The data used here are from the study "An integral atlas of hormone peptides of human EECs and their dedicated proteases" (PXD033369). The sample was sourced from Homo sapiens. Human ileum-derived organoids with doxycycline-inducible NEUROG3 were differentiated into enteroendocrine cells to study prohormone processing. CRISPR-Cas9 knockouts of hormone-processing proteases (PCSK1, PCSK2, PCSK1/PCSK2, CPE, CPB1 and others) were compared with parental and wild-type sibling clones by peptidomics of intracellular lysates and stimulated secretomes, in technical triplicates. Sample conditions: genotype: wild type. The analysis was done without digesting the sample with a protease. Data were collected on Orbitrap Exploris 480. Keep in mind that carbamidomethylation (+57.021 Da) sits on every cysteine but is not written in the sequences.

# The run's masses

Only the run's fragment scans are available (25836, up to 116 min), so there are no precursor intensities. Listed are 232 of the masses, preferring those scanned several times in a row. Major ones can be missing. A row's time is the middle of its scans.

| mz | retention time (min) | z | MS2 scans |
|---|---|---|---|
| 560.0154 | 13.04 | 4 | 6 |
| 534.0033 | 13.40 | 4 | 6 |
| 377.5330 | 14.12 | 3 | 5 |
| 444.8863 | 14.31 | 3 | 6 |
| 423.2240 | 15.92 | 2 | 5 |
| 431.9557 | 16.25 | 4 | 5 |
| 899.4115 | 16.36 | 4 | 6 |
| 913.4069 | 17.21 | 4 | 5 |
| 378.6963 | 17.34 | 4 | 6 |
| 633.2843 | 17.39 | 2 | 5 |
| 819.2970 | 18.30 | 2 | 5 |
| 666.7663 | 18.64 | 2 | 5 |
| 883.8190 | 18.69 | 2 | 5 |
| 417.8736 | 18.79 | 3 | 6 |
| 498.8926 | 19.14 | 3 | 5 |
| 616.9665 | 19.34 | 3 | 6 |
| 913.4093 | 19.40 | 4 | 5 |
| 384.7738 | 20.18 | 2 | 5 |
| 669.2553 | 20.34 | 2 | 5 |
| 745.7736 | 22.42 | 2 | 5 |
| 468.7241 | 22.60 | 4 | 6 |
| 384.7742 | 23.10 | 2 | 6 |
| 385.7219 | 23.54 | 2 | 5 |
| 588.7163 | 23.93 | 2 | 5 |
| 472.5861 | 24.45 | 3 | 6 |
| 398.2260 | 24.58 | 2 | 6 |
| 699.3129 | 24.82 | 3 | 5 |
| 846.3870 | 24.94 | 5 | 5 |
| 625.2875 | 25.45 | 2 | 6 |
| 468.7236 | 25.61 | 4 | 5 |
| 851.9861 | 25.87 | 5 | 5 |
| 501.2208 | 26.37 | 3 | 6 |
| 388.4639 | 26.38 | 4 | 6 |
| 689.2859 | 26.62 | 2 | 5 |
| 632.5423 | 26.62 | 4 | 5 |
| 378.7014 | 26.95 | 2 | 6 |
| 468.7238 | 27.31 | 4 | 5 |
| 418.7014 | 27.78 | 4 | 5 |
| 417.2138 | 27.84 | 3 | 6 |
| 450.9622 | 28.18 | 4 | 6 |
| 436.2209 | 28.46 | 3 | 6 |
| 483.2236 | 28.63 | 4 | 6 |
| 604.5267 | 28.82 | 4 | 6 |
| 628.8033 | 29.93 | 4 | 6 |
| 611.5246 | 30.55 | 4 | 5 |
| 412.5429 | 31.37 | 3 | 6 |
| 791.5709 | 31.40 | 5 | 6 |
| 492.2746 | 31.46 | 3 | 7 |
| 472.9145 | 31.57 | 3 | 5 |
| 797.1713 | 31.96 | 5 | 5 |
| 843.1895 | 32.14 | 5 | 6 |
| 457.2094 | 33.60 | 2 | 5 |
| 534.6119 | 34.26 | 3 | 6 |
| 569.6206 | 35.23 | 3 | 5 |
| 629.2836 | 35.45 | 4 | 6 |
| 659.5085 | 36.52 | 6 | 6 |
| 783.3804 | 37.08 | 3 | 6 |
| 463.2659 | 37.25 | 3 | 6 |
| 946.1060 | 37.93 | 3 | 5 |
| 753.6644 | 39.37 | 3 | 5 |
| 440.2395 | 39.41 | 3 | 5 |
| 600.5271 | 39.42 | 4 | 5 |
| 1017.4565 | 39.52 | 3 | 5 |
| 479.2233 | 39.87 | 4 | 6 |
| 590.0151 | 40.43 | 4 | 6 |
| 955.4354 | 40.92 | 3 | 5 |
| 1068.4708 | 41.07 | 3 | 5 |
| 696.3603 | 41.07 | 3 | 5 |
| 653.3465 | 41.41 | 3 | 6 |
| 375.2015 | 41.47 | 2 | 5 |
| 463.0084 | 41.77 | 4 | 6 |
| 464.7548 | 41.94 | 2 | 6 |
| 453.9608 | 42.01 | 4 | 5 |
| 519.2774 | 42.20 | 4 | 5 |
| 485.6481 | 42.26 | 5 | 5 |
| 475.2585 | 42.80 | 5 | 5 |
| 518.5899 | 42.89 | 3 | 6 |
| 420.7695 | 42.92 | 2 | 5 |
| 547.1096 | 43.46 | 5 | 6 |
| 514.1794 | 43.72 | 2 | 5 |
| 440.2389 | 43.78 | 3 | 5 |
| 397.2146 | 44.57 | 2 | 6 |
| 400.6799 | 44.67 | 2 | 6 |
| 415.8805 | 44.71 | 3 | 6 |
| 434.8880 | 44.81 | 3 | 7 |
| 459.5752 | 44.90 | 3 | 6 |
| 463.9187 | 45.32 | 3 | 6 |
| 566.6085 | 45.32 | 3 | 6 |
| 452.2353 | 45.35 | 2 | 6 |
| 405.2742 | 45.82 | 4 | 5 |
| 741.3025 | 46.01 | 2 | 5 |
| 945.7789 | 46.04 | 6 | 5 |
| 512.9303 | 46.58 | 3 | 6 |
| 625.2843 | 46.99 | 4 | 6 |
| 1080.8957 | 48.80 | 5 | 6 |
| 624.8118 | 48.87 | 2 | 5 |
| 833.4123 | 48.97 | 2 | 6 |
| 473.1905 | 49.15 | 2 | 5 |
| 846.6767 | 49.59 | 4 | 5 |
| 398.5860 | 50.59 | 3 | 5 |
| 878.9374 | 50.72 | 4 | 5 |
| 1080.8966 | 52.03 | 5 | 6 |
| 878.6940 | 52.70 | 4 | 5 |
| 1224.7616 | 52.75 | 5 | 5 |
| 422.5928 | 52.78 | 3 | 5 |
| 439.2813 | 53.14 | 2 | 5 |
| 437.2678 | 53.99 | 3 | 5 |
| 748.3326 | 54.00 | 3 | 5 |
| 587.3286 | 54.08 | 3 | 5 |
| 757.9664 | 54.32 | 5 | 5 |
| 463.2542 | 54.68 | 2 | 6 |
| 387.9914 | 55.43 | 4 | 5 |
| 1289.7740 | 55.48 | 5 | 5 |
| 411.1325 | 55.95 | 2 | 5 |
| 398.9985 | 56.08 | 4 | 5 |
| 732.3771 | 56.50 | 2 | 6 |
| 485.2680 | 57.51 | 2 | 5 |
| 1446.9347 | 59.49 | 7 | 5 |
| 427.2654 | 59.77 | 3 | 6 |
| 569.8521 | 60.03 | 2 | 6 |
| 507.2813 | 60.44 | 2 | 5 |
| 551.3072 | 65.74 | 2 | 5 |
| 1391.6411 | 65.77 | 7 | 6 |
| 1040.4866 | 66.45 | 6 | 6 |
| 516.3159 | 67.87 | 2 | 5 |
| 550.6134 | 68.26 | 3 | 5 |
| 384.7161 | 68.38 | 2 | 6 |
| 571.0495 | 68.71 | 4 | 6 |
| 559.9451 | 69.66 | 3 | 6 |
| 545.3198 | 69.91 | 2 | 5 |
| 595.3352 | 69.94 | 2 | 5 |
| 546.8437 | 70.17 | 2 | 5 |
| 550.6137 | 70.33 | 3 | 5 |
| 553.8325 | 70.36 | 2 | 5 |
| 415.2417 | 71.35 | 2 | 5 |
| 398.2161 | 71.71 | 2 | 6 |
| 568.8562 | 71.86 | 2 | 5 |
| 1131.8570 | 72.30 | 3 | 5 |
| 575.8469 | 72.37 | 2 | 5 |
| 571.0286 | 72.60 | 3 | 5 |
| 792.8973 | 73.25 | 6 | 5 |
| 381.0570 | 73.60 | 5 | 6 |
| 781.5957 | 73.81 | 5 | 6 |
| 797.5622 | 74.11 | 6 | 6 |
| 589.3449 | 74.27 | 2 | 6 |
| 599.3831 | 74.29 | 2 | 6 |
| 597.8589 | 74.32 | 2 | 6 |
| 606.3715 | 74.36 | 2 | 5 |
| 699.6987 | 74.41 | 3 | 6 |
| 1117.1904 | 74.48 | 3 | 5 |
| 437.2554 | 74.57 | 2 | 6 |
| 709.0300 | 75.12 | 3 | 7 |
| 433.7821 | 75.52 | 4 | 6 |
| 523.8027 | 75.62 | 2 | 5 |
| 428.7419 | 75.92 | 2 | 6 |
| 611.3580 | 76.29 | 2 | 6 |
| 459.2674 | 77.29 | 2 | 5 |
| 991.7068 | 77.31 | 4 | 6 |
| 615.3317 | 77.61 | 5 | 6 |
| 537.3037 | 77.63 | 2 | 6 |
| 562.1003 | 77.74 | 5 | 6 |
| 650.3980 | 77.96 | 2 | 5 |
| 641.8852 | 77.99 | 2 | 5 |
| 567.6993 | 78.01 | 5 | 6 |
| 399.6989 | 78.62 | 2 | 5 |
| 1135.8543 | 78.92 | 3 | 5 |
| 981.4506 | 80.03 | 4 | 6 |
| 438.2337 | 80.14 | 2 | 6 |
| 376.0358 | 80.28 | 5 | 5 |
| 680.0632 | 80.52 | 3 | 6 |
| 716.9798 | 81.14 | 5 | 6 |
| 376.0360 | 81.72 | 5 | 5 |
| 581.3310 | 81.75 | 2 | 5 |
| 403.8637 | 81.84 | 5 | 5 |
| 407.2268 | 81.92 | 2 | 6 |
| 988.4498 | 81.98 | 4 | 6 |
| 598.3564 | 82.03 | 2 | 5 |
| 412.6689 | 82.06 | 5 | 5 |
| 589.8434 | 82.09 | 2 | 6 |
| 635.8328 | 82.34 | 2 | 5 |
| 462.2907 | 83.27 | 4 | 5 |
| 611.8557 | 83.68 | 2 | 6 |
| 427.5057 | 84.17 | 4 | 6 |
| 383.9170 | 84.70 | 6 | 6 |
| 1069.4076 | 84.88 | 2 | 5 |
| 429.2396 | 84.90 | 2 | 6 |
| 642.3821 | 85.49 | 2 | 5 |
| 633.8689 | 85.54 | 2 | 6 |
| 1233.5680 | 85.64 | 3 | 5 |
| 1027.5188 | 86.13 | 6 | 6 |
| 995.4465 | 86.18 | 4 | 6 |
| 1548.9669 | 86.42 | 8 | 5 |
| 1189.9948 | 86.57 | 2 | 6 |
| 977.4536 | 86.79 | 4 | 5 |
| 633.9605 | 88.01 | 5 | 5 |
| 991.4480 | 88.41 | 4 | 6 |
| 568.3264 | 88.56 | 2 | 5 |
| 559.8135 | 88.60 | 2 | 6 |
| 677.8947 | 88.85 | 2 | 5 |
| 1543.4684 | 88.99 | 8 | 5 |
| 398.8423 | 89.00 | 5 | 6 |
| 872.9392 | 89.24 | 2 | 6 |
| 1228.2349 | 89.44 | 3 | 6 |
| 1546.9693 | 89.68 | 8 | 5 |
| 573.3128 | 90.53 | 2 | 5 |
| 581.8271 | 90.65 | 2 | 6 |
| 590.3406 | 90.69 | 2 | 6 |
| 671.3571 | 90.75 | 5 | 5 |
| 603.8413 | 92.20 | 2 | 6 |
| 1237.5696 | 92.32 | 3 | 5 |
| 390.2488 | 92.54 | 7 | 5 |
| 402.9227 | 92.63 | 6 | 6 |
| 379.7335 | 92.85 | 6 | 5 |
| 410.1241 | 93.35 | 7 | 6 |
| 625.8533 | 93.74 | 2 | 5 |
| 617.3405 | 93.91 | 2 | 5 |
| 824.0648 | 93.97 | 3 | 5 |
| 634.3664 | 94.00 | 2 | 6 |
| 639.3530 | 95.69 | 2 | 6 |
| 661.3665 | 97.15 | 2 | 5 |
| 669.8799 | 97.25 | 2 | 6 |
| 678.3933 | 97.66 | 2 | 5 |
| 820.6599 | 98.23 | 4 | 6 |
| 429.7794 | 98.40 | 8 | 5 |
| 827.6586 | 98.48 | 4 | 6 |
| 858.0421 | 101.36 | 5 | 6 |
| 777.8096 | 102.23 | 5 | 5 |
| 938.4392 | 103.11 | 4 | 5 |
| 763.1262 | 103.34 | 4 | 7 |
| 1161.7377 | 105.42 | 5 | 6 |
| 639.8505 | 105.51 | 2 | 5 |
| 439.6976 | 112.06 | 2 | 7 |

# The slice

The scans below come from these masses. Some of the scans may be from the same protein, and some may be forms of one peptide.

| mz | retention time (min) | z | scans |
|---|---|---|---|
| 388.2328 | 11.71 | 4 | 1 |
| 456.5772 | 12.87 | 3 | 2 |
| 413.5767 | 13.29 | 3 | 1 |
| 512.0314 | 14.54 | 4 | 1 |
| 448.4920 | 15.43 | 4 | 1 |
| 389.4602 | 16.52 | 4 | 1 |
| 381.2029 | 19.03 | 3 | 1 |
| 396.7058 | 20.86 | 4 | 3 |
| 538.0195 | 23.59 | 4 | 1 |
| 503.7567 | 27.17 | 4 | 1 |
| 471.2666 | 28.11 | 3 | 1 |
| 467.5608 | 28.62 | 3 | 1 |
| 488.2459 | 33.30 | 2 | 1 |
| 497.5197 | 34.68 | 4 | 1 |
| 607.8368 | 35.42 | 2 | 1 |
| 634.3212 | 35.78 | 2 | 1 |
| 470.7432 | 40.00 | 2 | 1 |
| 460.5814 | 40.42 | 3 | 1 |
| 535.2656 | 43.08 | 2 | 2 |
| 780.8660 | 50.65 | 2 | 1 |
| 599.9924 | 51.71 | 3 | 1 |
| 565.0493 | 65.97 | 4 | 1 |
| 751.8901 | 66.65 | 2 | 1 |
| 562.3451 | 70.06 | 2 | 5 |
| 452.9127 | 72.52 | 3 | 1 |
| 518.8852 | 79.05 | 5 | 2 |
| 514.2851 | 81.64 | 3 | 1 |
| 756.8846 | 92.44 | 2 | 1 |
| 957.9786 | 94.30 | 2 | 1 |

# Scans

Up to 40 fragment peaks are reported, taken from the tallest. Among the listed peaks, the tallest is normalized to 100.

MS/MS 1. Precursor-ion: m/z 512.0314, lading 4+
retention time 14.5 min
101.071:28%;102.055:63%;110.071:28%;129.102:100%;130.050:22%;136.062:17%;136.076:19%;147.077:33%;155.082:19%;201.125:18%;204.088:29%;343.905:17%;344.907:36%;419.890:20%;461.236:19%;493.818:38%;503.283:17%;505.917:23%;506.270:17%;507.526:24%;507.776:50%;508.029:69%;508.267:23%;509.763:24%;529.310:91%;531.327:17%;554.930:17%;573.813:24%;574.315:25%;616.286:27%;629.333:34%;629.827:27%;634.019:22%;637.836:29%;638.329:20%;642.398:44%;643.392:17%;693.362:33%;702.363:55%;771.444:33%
What it could be:
- RVVSSIEQKTEGAEKKQQ (prob. 99%)
Peaks accounted for:
101.071  imm(Q)
102.055  imm(E)
130.050  y(1)-NH3+
147.077  y(1)+
201.125  internal SI
419.890  b(11)+++
506.270  y(13)+++
507.526  precursor-H2O++++
507.776  precursor-NH3++++
508.029  precursor-NH3++++ 13C
509.763  y(9)++
529.310  b(5)+
531.327  y(4)+
573.813  y(10)++
574.315  y(10)++ 13C
629.333  b(11)++
637.836  y(11)++
642.398  b(6)+
693.362  b(13)++
702.363  y(12)++
771.444  b(7)+

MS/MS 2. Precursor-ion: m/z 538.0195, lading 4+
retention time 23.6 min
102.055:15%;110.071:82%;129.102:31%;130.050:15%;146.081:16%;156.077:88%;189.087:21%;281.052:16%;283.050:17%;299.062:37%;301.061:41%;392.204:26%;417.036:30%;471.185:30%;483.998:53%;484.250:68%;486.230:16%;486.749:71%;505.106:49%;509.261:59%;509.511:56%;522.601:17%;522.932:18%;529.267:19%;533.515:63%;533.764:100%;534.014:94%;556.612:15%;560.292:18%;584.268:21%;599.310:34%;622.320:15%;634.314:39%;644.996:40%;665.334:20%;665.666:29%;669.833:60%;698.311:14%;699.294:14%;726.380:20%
What it could be:
- DTHKSEIAHRFKDLGEEH (prob. 99%)
Peaks accounted for:
102.055  imm(E)
110.071  imm(H)
156.077  y(1)+
189.087  a(2)+
471.185  y(4)+
483.998  y(16)++++
484.250  y(16)++++ 13C
509.261  y(17)++++
509.511  y(17)++++ 13C
522.601  b(13)+++
522.932  b(13)+++ 13C
533.515  precursor-H2O++++
533.764  precursor-NH3++++
534.014  precursor-NH3++++ 13C
556.612  y(14)+++
560.292  b(14)+++
584.268  y(5)+
599.310  y(15)+++
622.320  b(16)+++
634.314  y(10)++
644.996  y(16)+++
665.334  b(17)+++
665.666  b(17)+++ 13C
669.833  y(11)++
698.311  b(6)+
699.294  y(6)+
726.380  y(12)++

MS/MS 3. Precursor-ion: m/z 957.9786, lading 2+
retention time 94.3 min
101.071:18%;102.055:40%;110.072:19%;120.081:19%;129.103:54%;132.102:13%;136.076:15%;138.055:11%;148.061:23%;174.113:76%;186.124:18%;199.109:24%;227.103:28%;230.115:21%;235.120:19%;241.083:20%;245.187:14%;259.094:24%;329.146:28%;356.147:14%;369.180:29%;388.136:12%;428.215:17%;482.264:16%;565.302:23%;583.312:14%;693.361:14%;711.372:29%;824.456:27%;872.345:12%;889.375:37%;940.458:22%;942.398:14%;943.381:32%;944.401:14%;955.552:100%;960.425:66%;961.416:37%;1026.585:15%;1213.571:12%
What it could be:
- DVNVEM[Oxidation]NAAPGVDLTQLL (prob. 90%)
Peaks accounted for:
101.071  imm(Q)
102.055  imm(E)
132.102  y(1)+
245.187  y(2)+
329.146  b(3)+
369.180  internal PGVD
428.215  b(4)+
482.264  internal PGVDL
583.312  internal PGVDLT
872.345  b(8)-NH3+
889.375  b(8)+
942.398  b(9)-H2O+
943.381  b(9)-NH3+
955.552  y(9)+
1026.585  y(10)+

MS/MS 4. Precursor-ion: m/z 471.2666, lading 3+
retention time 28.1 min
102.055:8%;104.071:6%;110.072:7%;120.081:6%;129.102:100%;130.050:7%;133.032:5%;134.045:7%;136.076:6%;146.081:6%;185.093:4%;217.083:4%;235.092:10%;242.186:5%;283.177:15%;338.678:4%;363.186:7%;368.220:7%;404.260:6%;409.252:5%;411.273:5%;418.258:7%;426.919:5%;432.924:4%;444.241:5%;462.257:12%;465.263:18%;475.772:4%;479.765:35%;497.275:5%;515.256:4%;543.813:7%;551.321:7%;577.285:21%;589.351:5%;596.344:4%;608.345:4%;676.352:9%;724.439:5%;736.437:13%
What it could be:
- [Gln->pyro-Glu]-QTLKPGKVDVKTD (prob. 99%)
Peaks accounted for:
134.045  y(1)+
185.093  a(2)+
217.083  y(2)-H2O+
235.092  y(2)+
242.186  internal LK
283.177  internal KPG
338.678  y(6)++
363.186  y(3)+
409.252  b(8)-H2O++
411.273  internal KPGK
418.258  b(8)++
444.241  y(4)-H2O+
462.257  y(4)+
465.263  precursor-H2O+++
475.772  b(9)++
479.765  y(9)++
497.275  internal PGKVD
543.813  y(10)++
551.321  b(5)+
577.285  y(5)+
589.351  b(11)++
596.344  internal PGKVDV
608.345  b(6)+
676.352  y(6)+
736.437  b(7)+

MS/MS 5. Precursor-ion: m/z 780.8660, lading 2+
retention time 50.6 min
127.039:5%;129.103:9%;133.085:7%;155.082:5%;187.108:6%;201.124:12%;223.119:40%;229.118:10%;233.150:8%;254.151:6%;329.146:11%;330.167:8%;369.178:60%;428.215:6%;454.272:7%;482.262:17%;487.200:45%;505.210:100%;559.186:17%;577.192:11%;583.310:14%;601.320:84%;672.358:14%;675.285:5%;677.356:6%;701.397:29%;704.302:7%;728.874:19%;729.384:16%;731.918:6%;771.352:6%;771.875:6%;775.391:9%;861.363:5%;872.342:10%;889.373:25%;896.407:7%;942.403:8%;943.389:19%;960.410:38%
Against scan 3, the neutral mass is about 354.23 Da lighter. Recurring here: that scan's b(3)+, b(4)+ and b(8)+. Moved by the same mass: that scan's y(9)+ to 601.320 (y(6)+ here), y(10)+ to 672.358 (y(7)+ here).
What it could be:
- DVNVEM[Oxidation]NAAPGVDLT (prob. 90%)
Peaks accounted for:
187.108  a(2)+
233.150  y(2)+
254.151  internal PGV
329.146  b(3)+
330.167  y(3)-H2O+
369.178  internal PGVD
428.215  b(4)+
482.262  internal PGVDL
583.310  y(6)-H2O+
601.320  y(6)+
672.358  y(7)+
872.342  b(8)-NH3+
889.373  b(8)+
942.403  b(9)-H2O+
943.389  b(9)-NH3+
960.410  b(9)+

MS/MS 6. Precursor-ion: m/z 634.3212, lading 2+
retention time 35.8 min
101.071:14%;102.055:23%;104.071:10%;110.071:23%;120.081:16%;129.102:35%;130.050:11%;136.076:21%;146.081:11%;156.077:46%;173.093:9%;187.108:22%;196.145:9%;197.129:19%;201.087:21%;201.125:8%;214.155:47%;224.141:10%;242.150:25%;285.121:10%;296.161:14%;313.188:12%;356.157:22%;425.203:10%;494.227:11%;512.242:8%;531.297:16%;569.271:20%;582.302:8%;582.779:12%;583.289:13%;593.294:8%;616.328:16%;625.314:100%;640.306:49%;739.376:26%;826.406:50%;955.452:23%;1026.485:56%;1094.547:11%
What it could be:
- QLAESVANVAEH (prob. 99%)
Peaks accounted for:
101.071  a(1)+
102.055  imm(E)
110.071  imm(H)
156.077  y(1)+
173.093  internal AE-CO
187.108  internal SV
201.087  internal AE
214.155  a(2)+
224.141  b(2)-H2O+
242.150  b(2)+
285.121  y(2)+
296.161  b(3)-NH3+
313.188  b(3)+
356.157  y(3)+
425.203  b(4)-NH3+
512.242  b(5)-NH3+
569.271  y(5)+
625.314  precursor-H2O++
640.306  y(6)+
739.376  y(7)+
826.406  y(8)+
955.452  y(9)+
1026.485  y(10)+
1094.547  b(11)-H2O+

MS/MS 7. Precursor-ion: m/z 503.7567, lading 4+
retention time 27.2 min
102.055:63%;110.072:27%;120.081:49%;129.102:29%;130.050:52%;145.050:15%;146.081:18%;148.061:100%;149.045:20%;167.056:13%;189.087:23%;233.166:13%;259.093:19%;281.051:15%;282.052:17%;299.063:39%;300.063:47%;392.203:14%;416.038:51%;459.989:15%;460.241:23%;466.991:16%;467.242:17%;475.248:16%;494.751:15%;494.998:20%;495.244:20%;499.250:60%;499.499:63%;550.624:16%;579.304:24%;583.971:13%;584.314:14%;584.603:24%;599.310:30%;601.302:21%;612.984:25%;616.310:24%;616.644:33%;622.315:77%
Against scan 2, the neutral mass is about 137.05 Da lighter. Shared peaks include scan 2's b(16)+++. Moved by the same mass, divided by the ion's charge: scan 2's y(11)++ to 601.302 (y(10)++ here), y(16)+++ to 599.310 (y(15)+++ here).
What it could be:
- DTHKSEIAHRFKDLGEE (prob. 90%)
Peaks accounted for:
102.055  imm(E)
110.072  imm(H)
120.081  imm(F)
130.050  y(1)-H2O+
148.061  y(1)+
189.087  a(2)+
259.093  y(2)-H2O+
499.250  precursor-H2O++++
499.499  precursor-NH3++++
579.304  b(15)+++
599.310  y(15)+++
601.302  y(10)++
622.315  b(16)+++

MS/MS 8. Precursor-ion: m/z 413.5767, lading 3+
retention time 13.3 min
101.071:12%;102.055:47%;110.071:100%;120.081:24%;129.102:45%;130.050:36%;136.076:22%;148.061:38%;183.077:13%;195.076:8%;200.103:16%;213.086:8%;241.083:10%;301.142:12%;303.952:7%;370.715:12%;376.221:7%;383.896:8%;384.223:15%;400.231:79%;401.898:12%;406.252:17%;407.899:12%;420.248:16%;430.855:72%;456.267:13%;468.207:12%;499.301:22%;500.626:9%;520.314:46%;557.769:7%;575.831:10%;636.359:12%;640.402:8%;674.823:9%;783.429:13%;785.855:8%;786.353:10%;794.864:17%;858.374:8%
What it could be:
- AQKKFHVPRQ (prob. 99%)
Peaks accounted for:
101.071  imm(Q)
110.071  imm(H)
120.081  imm(F)
130.050  y(1)-NH3+
183.077  b(2)-NH3+
200.103  b(2)+
370.715  b(6)++
400.231  y(3)+
407.899  precursor-NH3+++
420.248  b(7)++
456.267  y(7)++
499.301  y(4)+
520.314  y(8)++
575.831  y(9)-NH3++
636.359  y(5)+
783.429  y(6)+

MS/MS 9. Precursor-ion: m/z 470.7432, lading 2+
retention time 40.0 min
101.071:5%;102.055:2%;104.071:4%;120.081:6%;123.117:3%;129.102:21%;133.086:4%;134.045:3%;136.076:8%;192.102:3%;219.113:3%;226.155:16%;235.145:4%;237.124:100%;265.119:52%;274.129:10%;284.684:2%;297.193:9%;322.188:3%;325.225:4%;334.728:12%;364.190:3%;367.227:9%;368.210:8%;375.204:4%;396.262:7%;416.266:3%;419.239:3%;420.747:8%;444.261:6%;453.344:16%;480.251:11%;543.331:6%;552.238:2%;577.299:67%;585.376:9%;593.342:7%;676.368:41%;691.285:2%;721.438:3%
What it could be:
- TYVPKAFD (prob. 95%)
Peaks accounted for:
120.081  imm(F)
134.045  y(1)+
136.076  imm(Y)
219.113  internal AF
226.155  internal PK
237.124  a(2)+
265.119  b(2)+
297.193  internal PKA
325.225  internal VPK
364.190  b(3)+
396.262  internal VPKA
444.261  internal PKAF
480.251  y(4)+
577.299  y(5)+
676.368  y(6)+

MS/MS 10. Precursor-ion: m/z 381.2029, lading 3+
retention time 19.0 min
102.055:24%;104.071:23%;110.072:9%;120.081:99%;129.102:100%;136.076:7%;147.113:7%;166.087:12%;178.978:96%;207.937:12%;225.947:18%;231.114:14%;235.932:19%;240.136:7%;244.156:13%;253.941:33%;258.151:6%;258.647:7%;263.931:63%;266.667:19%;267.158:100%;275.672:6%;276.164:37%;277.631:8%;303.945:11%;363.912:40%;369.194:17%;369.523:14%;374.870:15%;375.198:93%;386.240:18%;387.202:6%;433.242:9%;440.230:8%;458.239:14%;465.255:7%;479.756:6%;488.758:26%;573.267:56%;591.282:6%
What it could be:
- EFKADEKKF (prob. 95%)
Peaks accounted for:
102.055  a(1)+
120.081  imm(F)
166.087  y(1)+
267.158  y(4)-H2O++
276.164  y(4)++
369.194  y(6)++
375.198  precursor-H2O+++
386.240  internal EKK
387.202  b(3)-H2O+
433.242  y(7)++
458.239  b(4)-H2O+
479.756  b(8)-H2O++
488.758  b(8)++
573.267  b(5)-H2O+
591.282  b(5)+

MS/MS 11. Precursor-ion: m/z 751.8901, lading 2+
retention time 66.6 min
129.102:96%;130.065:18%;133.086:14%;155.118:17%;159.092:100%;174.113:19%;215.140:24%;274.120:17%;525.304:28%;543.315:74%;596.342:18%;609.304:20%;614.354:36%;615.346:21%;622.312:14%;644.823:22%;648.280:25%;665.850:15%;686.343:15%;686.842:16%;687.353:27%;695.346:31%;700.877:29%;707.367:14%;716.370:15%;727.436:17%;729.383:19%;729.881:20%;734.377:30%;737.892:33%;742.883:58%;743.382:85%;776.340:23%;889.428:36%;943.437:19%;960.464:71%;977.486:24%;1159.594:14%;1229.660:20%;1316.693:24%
What it could be:
- CKIMDQAITVGAPV (prob. 85%)
Peaks accounted for:
215.140  y(2)+
525.304  y(6)-H2O+
543.315  y(6)+
609.304  b(11)++
644.823  b(12)++
648.280  b(5)+
727.436  y(8)+
742.883  precursor-H2O++
743.382  precursor-NH3++
776.340  b(6)+
943.437  b(8)-NH3+
960.464  b(8)+

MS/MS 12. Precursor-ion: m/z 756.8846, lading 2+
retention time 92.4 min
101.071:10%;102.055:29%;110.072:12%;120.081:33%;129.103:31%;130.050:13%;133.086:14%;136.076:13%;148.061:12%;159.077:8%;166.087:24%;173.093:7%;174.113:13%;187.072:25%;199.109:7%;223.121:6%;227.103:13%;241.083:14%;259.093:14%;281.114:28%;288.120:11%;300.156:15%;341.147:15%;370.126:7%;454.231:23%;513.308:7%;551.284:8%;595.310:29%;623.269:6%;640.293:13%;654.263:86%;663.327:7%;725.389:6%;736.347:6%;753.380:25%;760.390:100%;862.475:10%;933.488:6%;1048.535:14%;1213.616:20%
What it could be:
- DAIPENLPPLTADF (prob. 99%)
Peaks accounted for:
102.055  imm(E)
120.081  imm(F)
159.077  a(2)+
166.087  y(1)+
173.093  internal TA
187.072  b(2)+
199.109  internal PE-CO
227.103  internal PE
281.114  y(2)+
288.120  internal TAD
300.156  b(3)+
341.147  internal PEN
454.231  internal IPEN
551.284  internal PENLP
595.310  internal PPLTAD
623.269  b(6)-NH3+
640.293  b(6)+
725.389  a(7)+
736.347  b(7)-NH3+
753.380  b(7)+
760.390  y(7)+
1213.616  y(11)+

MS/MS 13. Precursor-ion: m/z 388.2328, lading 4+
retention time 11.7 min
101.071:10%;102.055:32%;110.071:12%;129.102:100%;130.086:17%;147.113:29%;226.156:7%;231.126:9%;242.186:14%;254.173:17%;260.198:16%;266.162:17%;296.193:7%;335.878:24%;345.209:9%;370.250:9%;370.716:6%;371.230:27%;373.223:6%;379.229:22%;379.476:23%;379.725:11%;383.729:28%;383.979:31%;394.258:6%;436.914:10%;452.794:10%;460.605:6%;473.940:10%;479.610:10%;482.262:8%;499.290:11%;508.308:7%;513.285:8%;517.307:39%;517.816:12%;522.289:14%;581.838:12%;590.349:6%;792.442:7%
What it could be:
- LKHKPKATEEQLK (prob. 99%)
Peaks accounted for:
101.071  imm(Q)
102.055  imm(E)
110.071  imm(H)
129.102  y(1)-H2O+
130.086  y(1)-NH3+
147.113  y(1)+
226.156  internal KP
242.186  b(2)+
254.173  b(4)++
260.198  y(2)+
266.162  internal KH
345.209  b(9)+++
371.230  y(3)-NH3+
383.729  precursor-H2O++++
383.979  precursor-NH3++++
394.258  internal KHK
436.914  y(11)+++
452.794  b(8)++
479.610  y(12)+++
499.290  y(4)-H2O+
508.308  b(9)-H2O++
513.285  y(9)-H2O++
517.307  y(4)+
522.289  y(9)++
581.838  b(10)++

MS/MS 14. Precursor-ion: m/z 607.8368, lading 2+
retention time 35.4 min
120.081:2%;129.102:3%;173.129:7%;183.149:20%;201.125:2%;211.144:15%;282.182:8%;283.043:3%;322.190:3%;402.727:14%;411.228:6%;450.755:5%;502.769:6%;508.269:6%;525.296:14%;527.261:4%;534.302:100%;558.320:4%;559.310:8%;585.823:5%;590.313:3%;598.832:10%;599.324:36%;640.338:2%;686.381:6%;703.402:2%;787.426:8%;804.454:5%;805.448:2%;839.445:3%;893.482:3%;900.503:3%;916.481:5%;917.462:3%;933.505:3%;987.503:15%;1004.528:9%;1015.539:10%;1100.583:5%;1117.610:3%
What it could be:
- PLAETGAPRRF (prob. 99%)
Peaks accounted for:
120.081  imm(F)
183.149  a(2)+
211.144  b(2)+
282.182  b(3)+
322.190  y(2)+
402.727  y(7)++
411.228  b(4)+
502.769  y(9)++
525.296  b(10)++
558.320  y(4)-NH3+
559.310  y(10)++
598.832  precursor-H2O++
599.324  precursor-NH3++
640.338  b(7)+
686.381  y(6)-NH3+
703.402  y(6)+
787.426  y(7)-NH3+
804.454  y(7)+
893.482  b(9)+
933.505  y(8)+
987.503  y(9)-NH3+
1004.528  y(9)+
1100.583  y(10)-NH3+
1117.610  y(10)+

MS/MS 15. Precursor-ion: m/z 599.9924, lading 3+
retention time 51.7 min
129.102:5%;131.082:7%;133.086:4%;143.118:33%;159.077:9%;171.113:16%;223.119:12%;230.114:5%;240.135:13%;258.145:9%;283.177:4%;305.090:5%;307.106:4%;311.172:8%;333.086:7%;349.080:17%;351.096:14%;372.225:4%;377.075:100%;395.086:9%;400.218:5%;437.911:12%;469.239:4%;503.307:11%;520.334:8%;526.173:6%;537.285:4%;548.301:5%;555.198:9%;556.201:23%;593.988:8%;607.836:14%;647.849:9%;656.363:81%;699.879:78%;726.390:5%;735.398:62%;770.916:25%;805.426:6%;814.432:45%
What it could be:
- GLSAASPPLAETGAPRRF (prob. 90%)
Peaks accounted for:
131.082  internal SA-CO
143.118  a(2)+
159.077  internal SA
171.113  b(2)+
230.114  internal SAA
240.135  b(3)-H2O+
258.145  b(3)+
311.172  b(4)-H2O+
372.225  a(5)+
400.218  b(5)+
469.239  b(6)-H2O+
593.988  precursor-H2O+++
607.836  y(11)++
647.849  y(12)-NH3++
656.363  y(12)++
699.879  y(13)++
726.390  y(14)-H2O++
735.398  y(14)++
770.916  y(15)++
805.426  y(16)-H2O++
814.432  y(16)++

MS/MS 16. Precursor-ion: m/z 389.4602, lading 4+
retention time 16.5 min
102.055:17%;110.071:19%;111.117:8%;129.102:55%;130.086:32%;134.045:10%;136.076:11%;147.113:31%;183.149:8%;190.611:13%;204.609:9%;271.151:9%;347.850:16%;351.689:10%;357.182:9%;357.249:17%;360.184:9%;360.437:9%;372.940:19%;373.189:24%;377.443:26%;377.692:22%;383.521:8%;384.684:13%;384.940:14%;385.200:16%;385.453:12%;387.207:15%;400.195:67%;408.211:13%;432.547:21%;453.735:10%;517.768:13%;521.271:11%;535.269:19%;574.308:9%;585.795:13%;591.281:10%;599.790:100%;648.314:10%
What it could be:
- NRHIDRNYEPLK (prob. 99%)
Peaks accounted for:
102.055  imm(E)
110.071  imm(H)
129.102  y(1)-H2O+
130.086  y(1)-NH3+
136.076  imm(Y)
147.113  y(1)+
204.609  b(3)++
271.151  b(2)+
357.182  b(8)+++
357.249  y(3)+
385.200  precursor-NH3++++
385.453  precursor-NH3++++ 13C
400.195  b(9)+++
408.211  b(3)+
432.547  b(10)+++
453.735  b(7)++
517.768  y(8)++
535.269  b(8)++
574.308  y(9)++
591.281  b(9)-NH3++
599.790  b(9)++
648.314  b(10)++

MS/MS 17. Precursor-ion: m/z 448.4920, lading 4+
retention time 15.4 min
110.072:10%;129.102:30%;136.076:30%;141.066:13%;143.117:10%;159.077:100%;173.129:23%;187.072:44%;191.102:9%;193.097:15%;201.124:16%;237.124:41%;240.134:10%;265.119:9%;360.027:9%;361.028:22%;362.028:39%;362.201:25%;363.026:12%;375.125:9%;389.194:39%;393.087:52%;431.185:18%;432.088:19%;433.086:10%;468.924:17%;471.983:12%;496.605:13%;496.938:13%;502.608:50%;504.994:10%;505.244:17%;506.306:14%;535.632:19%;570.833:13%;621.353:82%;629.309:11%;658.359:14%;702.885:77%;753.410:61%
What it could be:
- DAVTYTEHAKRKTVTA (prob. 90%)
Peaks accounted for:
110.072  imm(H)
136.076  imm(Y)
159.077  a(2)+
173.129  internal VT-CO
187.072  b(2)+
191.102  y(2)+
201.124  internal VT
237.124  internal TY-CO
265.119  internal TY
468.924  y(12)+++
502.608  y(13)+++
506.306  y(9)++
535.632  y(14)+++
570.833  y(10)++
621.353  y(11)++
702.885  y(12)++
753.410  y(13)++

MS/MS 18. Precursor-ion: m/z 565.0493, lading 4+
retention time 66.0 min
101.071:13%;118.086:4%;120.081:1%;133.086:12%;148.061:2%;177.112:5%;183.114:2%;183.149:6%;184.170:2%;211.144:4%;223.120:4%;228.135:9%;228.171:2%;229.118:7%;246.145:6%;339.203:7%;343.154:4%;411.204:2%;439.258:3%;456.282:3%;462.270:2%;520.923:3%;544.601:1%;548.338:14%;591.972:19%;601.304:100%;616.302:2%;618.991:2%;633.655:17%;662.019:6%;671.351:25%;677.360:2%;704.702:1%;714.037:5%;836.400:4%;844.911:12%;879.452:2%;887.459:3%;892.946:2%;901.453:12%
What it could be:
- EESVRQATKRMWELGIPLD-[Amidated] (prob. 85%)
- VEVKKAARAASLQEEGTADGAGV (prob. 5%)
Peaks accounted for (first sequence):
101.071  imm(Q)
183.149  internal IP-CO
211.144  internal IP
228.135  y(2)-H2O+
246.145  y(2)+
456.282  y(4)+
544.601  b(13)+++
601.304  b(5)+
671.351  b(17)+++
892.946  b(15)-NH3++
901.453  b(8)+

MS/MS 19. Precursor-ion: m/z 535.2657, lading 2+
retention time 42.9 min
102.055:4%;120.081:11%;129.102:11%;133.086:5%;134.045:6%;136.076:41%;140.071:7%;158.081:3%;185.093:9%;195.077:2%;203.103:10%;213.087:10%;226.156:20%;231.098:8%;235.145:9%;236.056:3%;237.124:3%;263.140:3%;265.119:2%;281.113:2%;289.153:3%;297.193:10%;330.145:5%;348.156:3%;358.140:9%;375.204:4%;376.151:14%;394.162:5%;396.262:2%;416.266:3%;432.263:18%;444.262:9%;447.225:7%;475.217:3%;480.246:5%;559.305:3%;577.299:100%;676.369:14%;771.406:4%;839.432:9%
Against scan 9, this peptide measures about 129.05 Da heavier. Shared peaks include that scan's y(1)+, y(4)+, y(5)+ and y(6)+. Moved by the same mass: scan 9's b(2)+ to 394.162 (b(3)+ here).
What it could be:
- ETYVPKAFD (prob. 99%)
Peaks accounted for:
102.055  a(1)+
120.081  imm(F)
134.045  y(1)+
136.076  imm(Y)
203.103  a(2)+
213.087  b(2)-H2O+
226.156  internal PK
231.098  b(2)+
235.145  internal YV-CO
237.124  internal TY-CO
263.140  internal YV
265.119  internal TY
281.113  y(2)+
289.153  y(5)++
297.193  internal PKA
376.151  b(3)-H2O+
394.162  b(3)+
396.262  internal VPKA
444.262  internal PKAF
475.217  b(4)-H2O+
480.246  y(4)+
577.299  y(5)+
676.369  y(6)+
771.406  b(7)-H2O+
839.432  y(7)+

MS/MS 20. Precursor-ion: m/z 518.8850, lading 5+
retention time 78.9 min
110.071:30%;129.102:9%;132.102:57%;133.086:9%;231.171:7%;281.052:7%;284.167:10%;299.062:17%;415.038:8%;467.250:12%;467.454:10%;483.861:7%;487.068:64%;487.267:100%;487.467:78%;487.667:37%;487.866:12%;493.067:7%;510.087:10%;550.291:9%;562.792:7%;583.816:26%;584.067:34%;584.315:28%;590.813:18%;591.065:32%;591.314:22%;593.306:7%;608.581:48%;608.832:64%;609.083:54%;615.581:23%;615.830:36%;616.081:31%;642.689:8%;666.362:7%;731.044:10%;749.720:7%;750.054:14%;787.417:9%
What it could be:
- HKSEIAHRFKDLGEEHFKGLVL (prob. 90%)
Peaks accounted for:
110.071  imm(H)
132.102  y(1)+
231.171  y(2)+
550.291  b(14)+++
593.306  b(15)+++
666.362  b(6)+
749.720  b(19)+++
750.054  b(19)+++ 13C
787.417  b(20)+++

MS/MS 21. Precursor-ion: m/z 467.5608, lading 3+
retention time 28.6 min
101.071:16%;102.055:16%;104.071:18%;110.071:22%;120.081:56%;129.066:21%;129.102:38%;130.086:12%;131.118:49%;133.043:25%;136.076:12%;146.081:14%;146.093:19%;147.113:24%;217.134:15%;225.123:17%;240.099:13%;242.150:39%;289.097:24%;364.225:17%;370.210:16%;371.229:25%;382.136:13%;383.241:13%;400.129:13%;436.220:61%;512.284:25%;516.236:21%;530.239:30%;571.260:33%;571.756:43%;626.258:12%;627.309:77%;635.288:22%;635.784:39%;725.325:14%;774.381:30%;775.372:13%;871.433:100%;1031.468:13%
What it could be:
- LQQCPFDEHVK (prob. 95%)
Peaks accounted for:
101.071  imm(Q)
102.055  imm(E)
110.071  imm(H)
120.081  imm(F)
129.102  y(1)-H2O+
130.086  y(1)-NH3+
133.043  imm(C(cam))
147.113  y(1)+
225.123  b(2)-NH3+
242.150  b(2)+
289.097  internal QC
370.210  b(3)+
382.136  internal DEH
383.241  y(3)+
436.220  y(7)++
512.284  y(4)+
516.236  y(8)++
530.239  b(4)+
571.260  y(9)-H2O++
571.756  y(9)-NH3++
626.258  internal PFDEH
627.309  y(5)+
635.288  y(10)-H2O++
635.784  y(10)-NH3++
725.325  internal PFDEHV
774.381  y(6)+
871.433  y(7)+
1031.468  y(8)+

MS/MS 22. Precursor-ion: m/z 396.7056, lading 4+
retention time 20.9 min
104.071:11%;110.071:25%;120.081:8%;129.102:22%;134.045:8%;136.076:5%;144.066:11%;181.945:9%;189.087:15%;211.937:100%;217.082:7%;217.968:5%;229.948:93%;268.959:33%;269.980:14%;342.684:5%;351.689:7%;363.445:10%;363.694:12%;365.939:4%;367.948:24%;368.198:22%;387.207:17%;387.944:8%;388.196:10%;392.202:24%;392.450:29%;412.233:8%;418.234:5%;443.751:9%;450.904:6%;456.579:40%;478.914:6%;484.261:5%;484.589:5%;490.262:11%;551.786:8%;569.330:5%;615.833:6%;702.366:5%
Compared with scan 2, the neutral mass is about 565.26 Da lighter. Moved by the same mass, divided by the ion's charge: scan 2's y(10)++ to 351.689 (y(5)++ here), y(11)++ to 387.207 (y(6)++ here), y(12)++ to 443.751 (y(7)++ here), y(14)+++ to 368.198 (y(9)+++ here), y(16)+++ to 456.579 (y(11)+++ here).
What it could be:
- DTHKSEIAHRFKD (prob. 99%)
Peaks accounted for:
110.071  imm(H)
120.081  imm(F)
134.045  y(1)+
189.087  a(2)+
217.082  b(2)+
342.684  y(5)-H2O++
351.689  y(5)++
367.948  y(12)++++
368.198  y(9)+++
387.207  y(6)++
392.202  precursor-H2O++++
392.450  precursor-NH3++++
443.751  y(7)++
456.579  y(11)+++
484.261  b(12)+++
490.262  y(12)+++
551.786  y(9)++
569.330  internal HRFK
615.833  y(10)++
702.366  y(5)+

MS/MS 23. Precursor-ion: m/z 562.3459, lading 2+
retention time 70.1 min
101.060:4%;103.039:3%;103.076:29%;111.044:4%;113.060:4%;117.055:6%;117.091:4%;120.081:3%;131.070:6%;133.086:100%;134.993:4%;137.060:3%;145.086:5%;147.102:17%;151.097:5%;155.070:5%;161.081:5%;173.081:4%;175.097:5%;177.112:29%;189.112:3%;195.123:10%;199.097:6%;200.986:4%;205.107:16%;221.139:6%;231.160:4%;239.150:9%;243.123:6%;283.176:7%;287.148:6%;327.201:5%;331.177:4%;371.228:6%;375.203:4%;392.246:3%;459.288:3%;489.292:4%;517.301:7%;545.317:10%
What it could be: no confident match

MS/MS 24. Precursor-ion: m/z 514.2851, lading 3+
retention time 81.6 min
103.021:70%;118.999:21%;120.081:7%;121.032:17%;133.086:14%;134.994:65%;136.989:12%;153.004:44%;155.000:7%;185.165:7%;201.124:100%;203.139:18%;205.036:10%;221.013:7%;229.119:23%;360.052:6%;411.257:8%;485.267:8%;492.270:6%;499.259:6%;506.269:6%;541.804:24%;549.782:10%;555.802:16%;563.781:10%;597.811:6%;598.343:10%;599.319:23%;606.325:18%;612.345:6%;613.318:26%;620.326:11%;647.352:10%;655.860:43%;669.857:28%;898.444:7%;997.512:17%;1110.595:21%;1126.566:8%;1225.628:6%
What it could be:
- DLGEEHFKGLVLIA (prob. 90%)
Peaks accounted for:
120.081  imm(F)
201.124  a(2)+
203.139  y(2)+
229.119  b(2)+
563.781  b(10)++
613.318  b(11)++
669.857  b(12)++
1126.566  b(10)+
1225.628  b(11)+

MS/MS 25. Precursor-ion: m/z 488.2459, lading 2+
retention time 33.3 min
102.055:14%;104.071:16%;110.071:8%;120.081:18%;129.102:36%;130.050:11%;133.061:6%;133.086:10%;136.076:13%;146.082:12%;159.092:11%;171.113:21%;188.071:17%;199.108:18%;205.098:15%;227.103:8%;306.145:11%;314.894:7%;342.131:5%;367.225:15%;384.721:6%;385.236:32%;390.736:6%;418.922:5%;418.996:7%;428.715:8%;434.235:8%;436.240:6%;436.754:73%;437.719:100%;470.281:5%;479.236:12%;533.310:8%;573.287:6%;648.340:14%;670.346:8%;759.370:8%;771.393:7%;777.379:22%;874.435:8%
What it could be:
- TPEDVKTW (prob. 99%)
Peaks accounted for:
102.055  imm(E)
159.092  imm(W)
171.113  a(2)+
199.108  b(2)+
205.098  y(1)+
227.103  internal PE
306.145  y(2)+
342.131  internal PED
428.715  y(7)-H2O++
434.235  y(3)+
437.719  y(7)++
479.236  precursor-H2O++
533.310  y(4)+
648.340  y(5)+
670.346  b(6)+
759.370  y(6)-H2O+
771.393  b(7)+
777.379  y(6)+
874.435  y(7)+

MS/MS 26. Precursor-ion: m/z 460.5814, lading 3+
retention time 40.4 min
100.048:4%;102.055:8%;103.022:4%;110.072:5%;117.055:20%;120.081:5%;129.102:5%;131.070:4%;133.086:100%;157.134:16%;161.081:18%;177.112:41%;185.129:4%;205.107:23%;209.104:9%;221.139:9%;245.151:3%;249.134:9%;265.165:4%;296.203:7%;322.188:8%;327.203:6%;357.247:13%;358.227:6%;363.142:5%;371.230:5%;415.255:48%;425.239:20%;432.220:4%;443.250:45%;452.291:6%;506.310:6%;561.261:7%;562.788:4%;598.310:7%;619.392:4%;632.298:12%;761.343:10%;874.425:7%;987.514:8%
What it could be:
- ALAHLLEAERQE (prob. 99%)
Peaks accounted for:
102.055  imm(E)
110.072  imm(H)
157.134  a(2)+
185.129  b(2)+
432.220  y(3)+
506.310  b(5)+
561.261  y(4)+
562.788  y(9)++
598.310  y(10)++
619.392  b(6)+
632.298  y(5)+
761.343  y(6)+
874.425  y(7)+
987.514  y(8)+

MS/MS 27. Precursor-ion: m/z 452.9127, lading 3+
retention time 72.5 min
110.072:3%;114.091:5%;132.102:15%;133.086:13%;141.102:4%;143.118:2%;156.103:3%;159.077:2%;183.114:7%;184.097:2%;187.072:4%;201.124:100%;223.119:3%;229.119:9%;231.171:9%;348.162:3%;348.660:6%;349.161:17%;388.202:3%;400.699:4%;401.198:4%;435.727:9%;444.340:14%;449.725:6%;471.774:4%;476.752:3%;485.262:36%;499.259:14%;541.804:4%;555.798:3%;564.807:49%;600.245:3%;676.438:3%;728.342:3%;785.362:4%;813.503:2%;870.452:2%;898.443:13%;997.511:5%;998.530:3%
What it could be:
- DLGEEHFKGLVL (prob. 99%)
Peaks accounted for:
110.072  imm(H)
114.091  y(1)-H2O+
132.102  y(1)+
159.077  internal GE-CO
187.072  internal GE
201.124  a(2)+
229.119  b(2)+
231.171  y(2)+
471.774  y(8)++
555.798  y(10)-H2O++
564.807  y(10)++
676.438  y(6)+
813.503  y(7)+

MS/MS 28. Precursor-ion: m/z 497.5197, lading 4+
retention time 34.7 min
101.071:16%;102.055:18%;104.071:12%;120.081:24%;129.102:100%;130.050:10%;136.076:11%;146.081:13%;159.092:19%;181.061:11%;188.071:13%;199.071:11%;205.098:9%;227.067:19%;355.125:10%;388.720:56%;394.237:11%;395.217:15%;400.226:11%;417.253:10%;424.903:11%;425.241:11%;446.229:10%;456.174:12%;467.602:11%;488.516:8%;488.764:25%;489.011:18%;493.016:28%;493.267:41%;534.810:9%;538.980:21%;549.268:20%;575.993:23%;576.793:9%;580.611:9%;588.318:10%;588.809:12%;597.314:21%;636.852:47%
What it could be:
- EDQTLKPGKVDVKTDKW (prob. 99%)
Peaks accounted for:
101.071  imm(Q)
102.055  a(1)+
159.092  imm(W)
205.098  y(1)+
227.067  b(2)-H2O+
355.125  b(3)-H2O+
388.720  y(6)++
424.903  y(11)+++
425.241  y(11)+++ 13C
446.229  y(7)++
456.174  b(4)-H2O+
467.602  y(12)+++
493.016  precursor-H2O++++
493.267  precursor-NH3++++
538.980  y(14)+++
549.268  y(4)+
597.314  b(11)-H2O++
636.852  y(11)++

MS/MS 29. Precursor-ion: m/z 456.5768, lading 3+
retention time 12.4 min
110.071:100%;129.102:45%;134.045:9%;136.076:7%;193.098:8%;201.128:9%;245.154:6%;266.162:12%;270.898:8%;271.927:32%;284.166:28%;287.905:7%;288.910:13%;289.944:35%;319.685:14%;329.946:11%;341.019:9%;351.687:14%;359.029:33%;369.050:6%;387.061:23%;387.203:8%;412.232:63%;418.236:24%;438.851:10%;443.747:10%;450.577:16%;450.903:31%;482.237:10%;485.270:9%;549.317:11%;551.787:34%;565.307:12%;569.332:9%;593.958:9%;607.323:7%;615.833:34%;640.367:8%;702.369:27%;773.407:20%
Relative to scan 22, the neutral mass is about 216.08 Da lighter. The peaks in common include that scan's y(1)+, y(5)+, y(5)++, y(6)++, y(7)++, y(9)++ and y(10)++.
What it could be:
- HKSEIAHRFKD (prob. 99%)
Peaks accounted for:
110.071  imm(H)
134.045  y(1)+
266.162  b(2)+
351.687  y(5)++
387.203  y(6)++
443.747  y(7)++
450.577  precursor-H2O+++
450.903  precursor-NH3+++
482.237  b(4)+
551.787  y(9)++
565.307  y(4)+
569.332  internal HRFK
607.323  y(10)-NH3++
615.833  y(10)++
702.369  y(5)+
773.407  y(6)+

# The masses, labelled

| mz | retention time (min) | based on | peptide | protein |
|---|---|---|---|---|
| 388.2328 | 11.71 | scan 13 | LKHKPKATEEQLK | ALB of Bos taurus, a contaminant |
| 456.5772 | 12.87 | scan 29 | HKSEIAHRFKD | ALB of Bos taurus, a contaminant |
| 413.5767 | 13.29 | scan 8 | AQKKFHVPRQ | EPS8 |
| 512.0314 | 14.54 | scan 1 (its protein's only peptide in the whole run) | RVVSSIEQKTEGAEKKQQ | YWHAZ (rests on one peptide) |
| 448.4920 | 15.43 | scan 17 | DAVTYTEHAKRKTVTA | H4C1 |
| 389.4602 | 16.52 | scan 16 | NRHIDRNYEPLK | EPS8 |
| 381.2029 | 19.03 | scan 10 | EFKADEKKF | ALB of Bos taurus, a contaminant |
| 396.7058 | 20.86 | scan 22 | DTHKSEIAHRFKD | ALB of Bos taurus, a contaminant |
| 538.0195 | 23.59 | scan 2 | DTHKSEIAHRFKDLGEEH | ALB of Bos taurus, a contaminant |
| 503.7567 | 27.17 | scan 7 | DTHKSEIAHRFKDLGEE | ALB of Bos taurus, a contaminant |
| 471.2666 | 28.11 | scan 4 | [Gln->pyro-Glu]-QTLKPGKVDVKTD | MIA |
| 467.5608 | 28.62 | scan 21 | LQQCPFDEHVK | ALB of Bos taurus, a contaminant |
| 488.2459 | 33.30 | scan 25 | TPEDVKTW | EPS8 |
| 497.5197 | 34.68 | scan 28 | EDQTLKPGKVDVKTDKW | MIA |
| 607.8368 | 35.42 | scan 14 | PLAETGAPRRF | PCSK1N |
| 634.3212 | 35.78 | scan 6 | QLAESVANVAEH | EPS8 |
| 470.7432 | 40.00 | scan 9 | TYVPKAFD | ALB of Bos taurus, a contaminant |
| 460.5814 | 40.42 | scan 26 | ALAHLLEAERQE | PCSK1N |
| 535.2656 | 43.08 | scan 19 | ETYVPKAFD | ALB of Bos taurus, a contaminant |
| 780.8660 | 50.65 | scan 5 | DVNVEM[Oxidation]NAAPGVDLT | KRT10 (or a close relative), a contaminant |
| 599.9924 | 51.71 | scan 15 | GLSAASPPLAETGAPRRF | PCSK1N |
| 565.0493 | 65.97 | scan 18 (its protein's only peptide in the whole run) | EESVRQATKRMWELGIPLD-[Amidated] | PRODH2 (rests on one peptide) |
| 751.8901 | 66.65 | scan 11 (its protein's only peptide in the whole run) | CKIMDQAITVGAPV | PCCB (rests on one peptide) |
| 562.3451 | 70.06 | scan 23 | likely an ethoxylated polymer, in a series 44.026 Da apart in neutral mass | - |
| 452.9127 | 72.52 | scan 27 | DLGEEHFKGLVL | ALB of Bos taurus, a contaminant |
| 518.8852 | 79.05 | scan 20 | HKSEIAHRFKDLGEEHFKGLVL | ALB of Bos taurus, a contaminant |
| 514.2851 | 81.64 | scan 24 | DLGEEHFKGLVLIA | ALB of Bos taurus, a contaminant |
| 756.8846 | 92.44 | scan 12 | DAIPENLPPLTADF | ALB of Bos taurus, a contaminant |
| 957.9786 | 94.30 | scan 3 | DVNVEM[Oxidation]NAAPGVDLTQLL | KRT10 (or a close relative), a contaminant |

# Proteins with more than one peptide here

- Scans 2, 7, 9, 10, 12, 13, 19, 20, 21, 22, 24, 27 and 29: 13 peptides of Albumin (ALB, P02769, Bos taurus), a common contaminant. These scans cover residues 25-50, 55-65, 149-157, 319-332, 518-526 and 556-568 of its 607 residues.
- Scans 3 and 5: 2 peptides of Keratin, type I cytoskeletal 10 (KRT10, P13645), a common contaminant. These scans cover residues 301-318 of its 584 residues.
- Scans 4 and 28: 2 peptides of Melanoma-derived growth regulatory protein (MIA, Q16674). These scans cover residues 110-126 of its 131 residues.
- Scans 6, 8, 16 and 25: 4 peptides of Epidermal growth factor receptor kinase substrate 8 (EPS8, Q12929). These scans cover residues 455-466, 518-529, 705-714 and 726-733 of its 822 residues.
- Scans 14, 15 and 26: 3 peptides of ProSAAS (PCSK1N, Q9UHG2). These scans cover residues 42-59 and 78-89 of its 260 residues.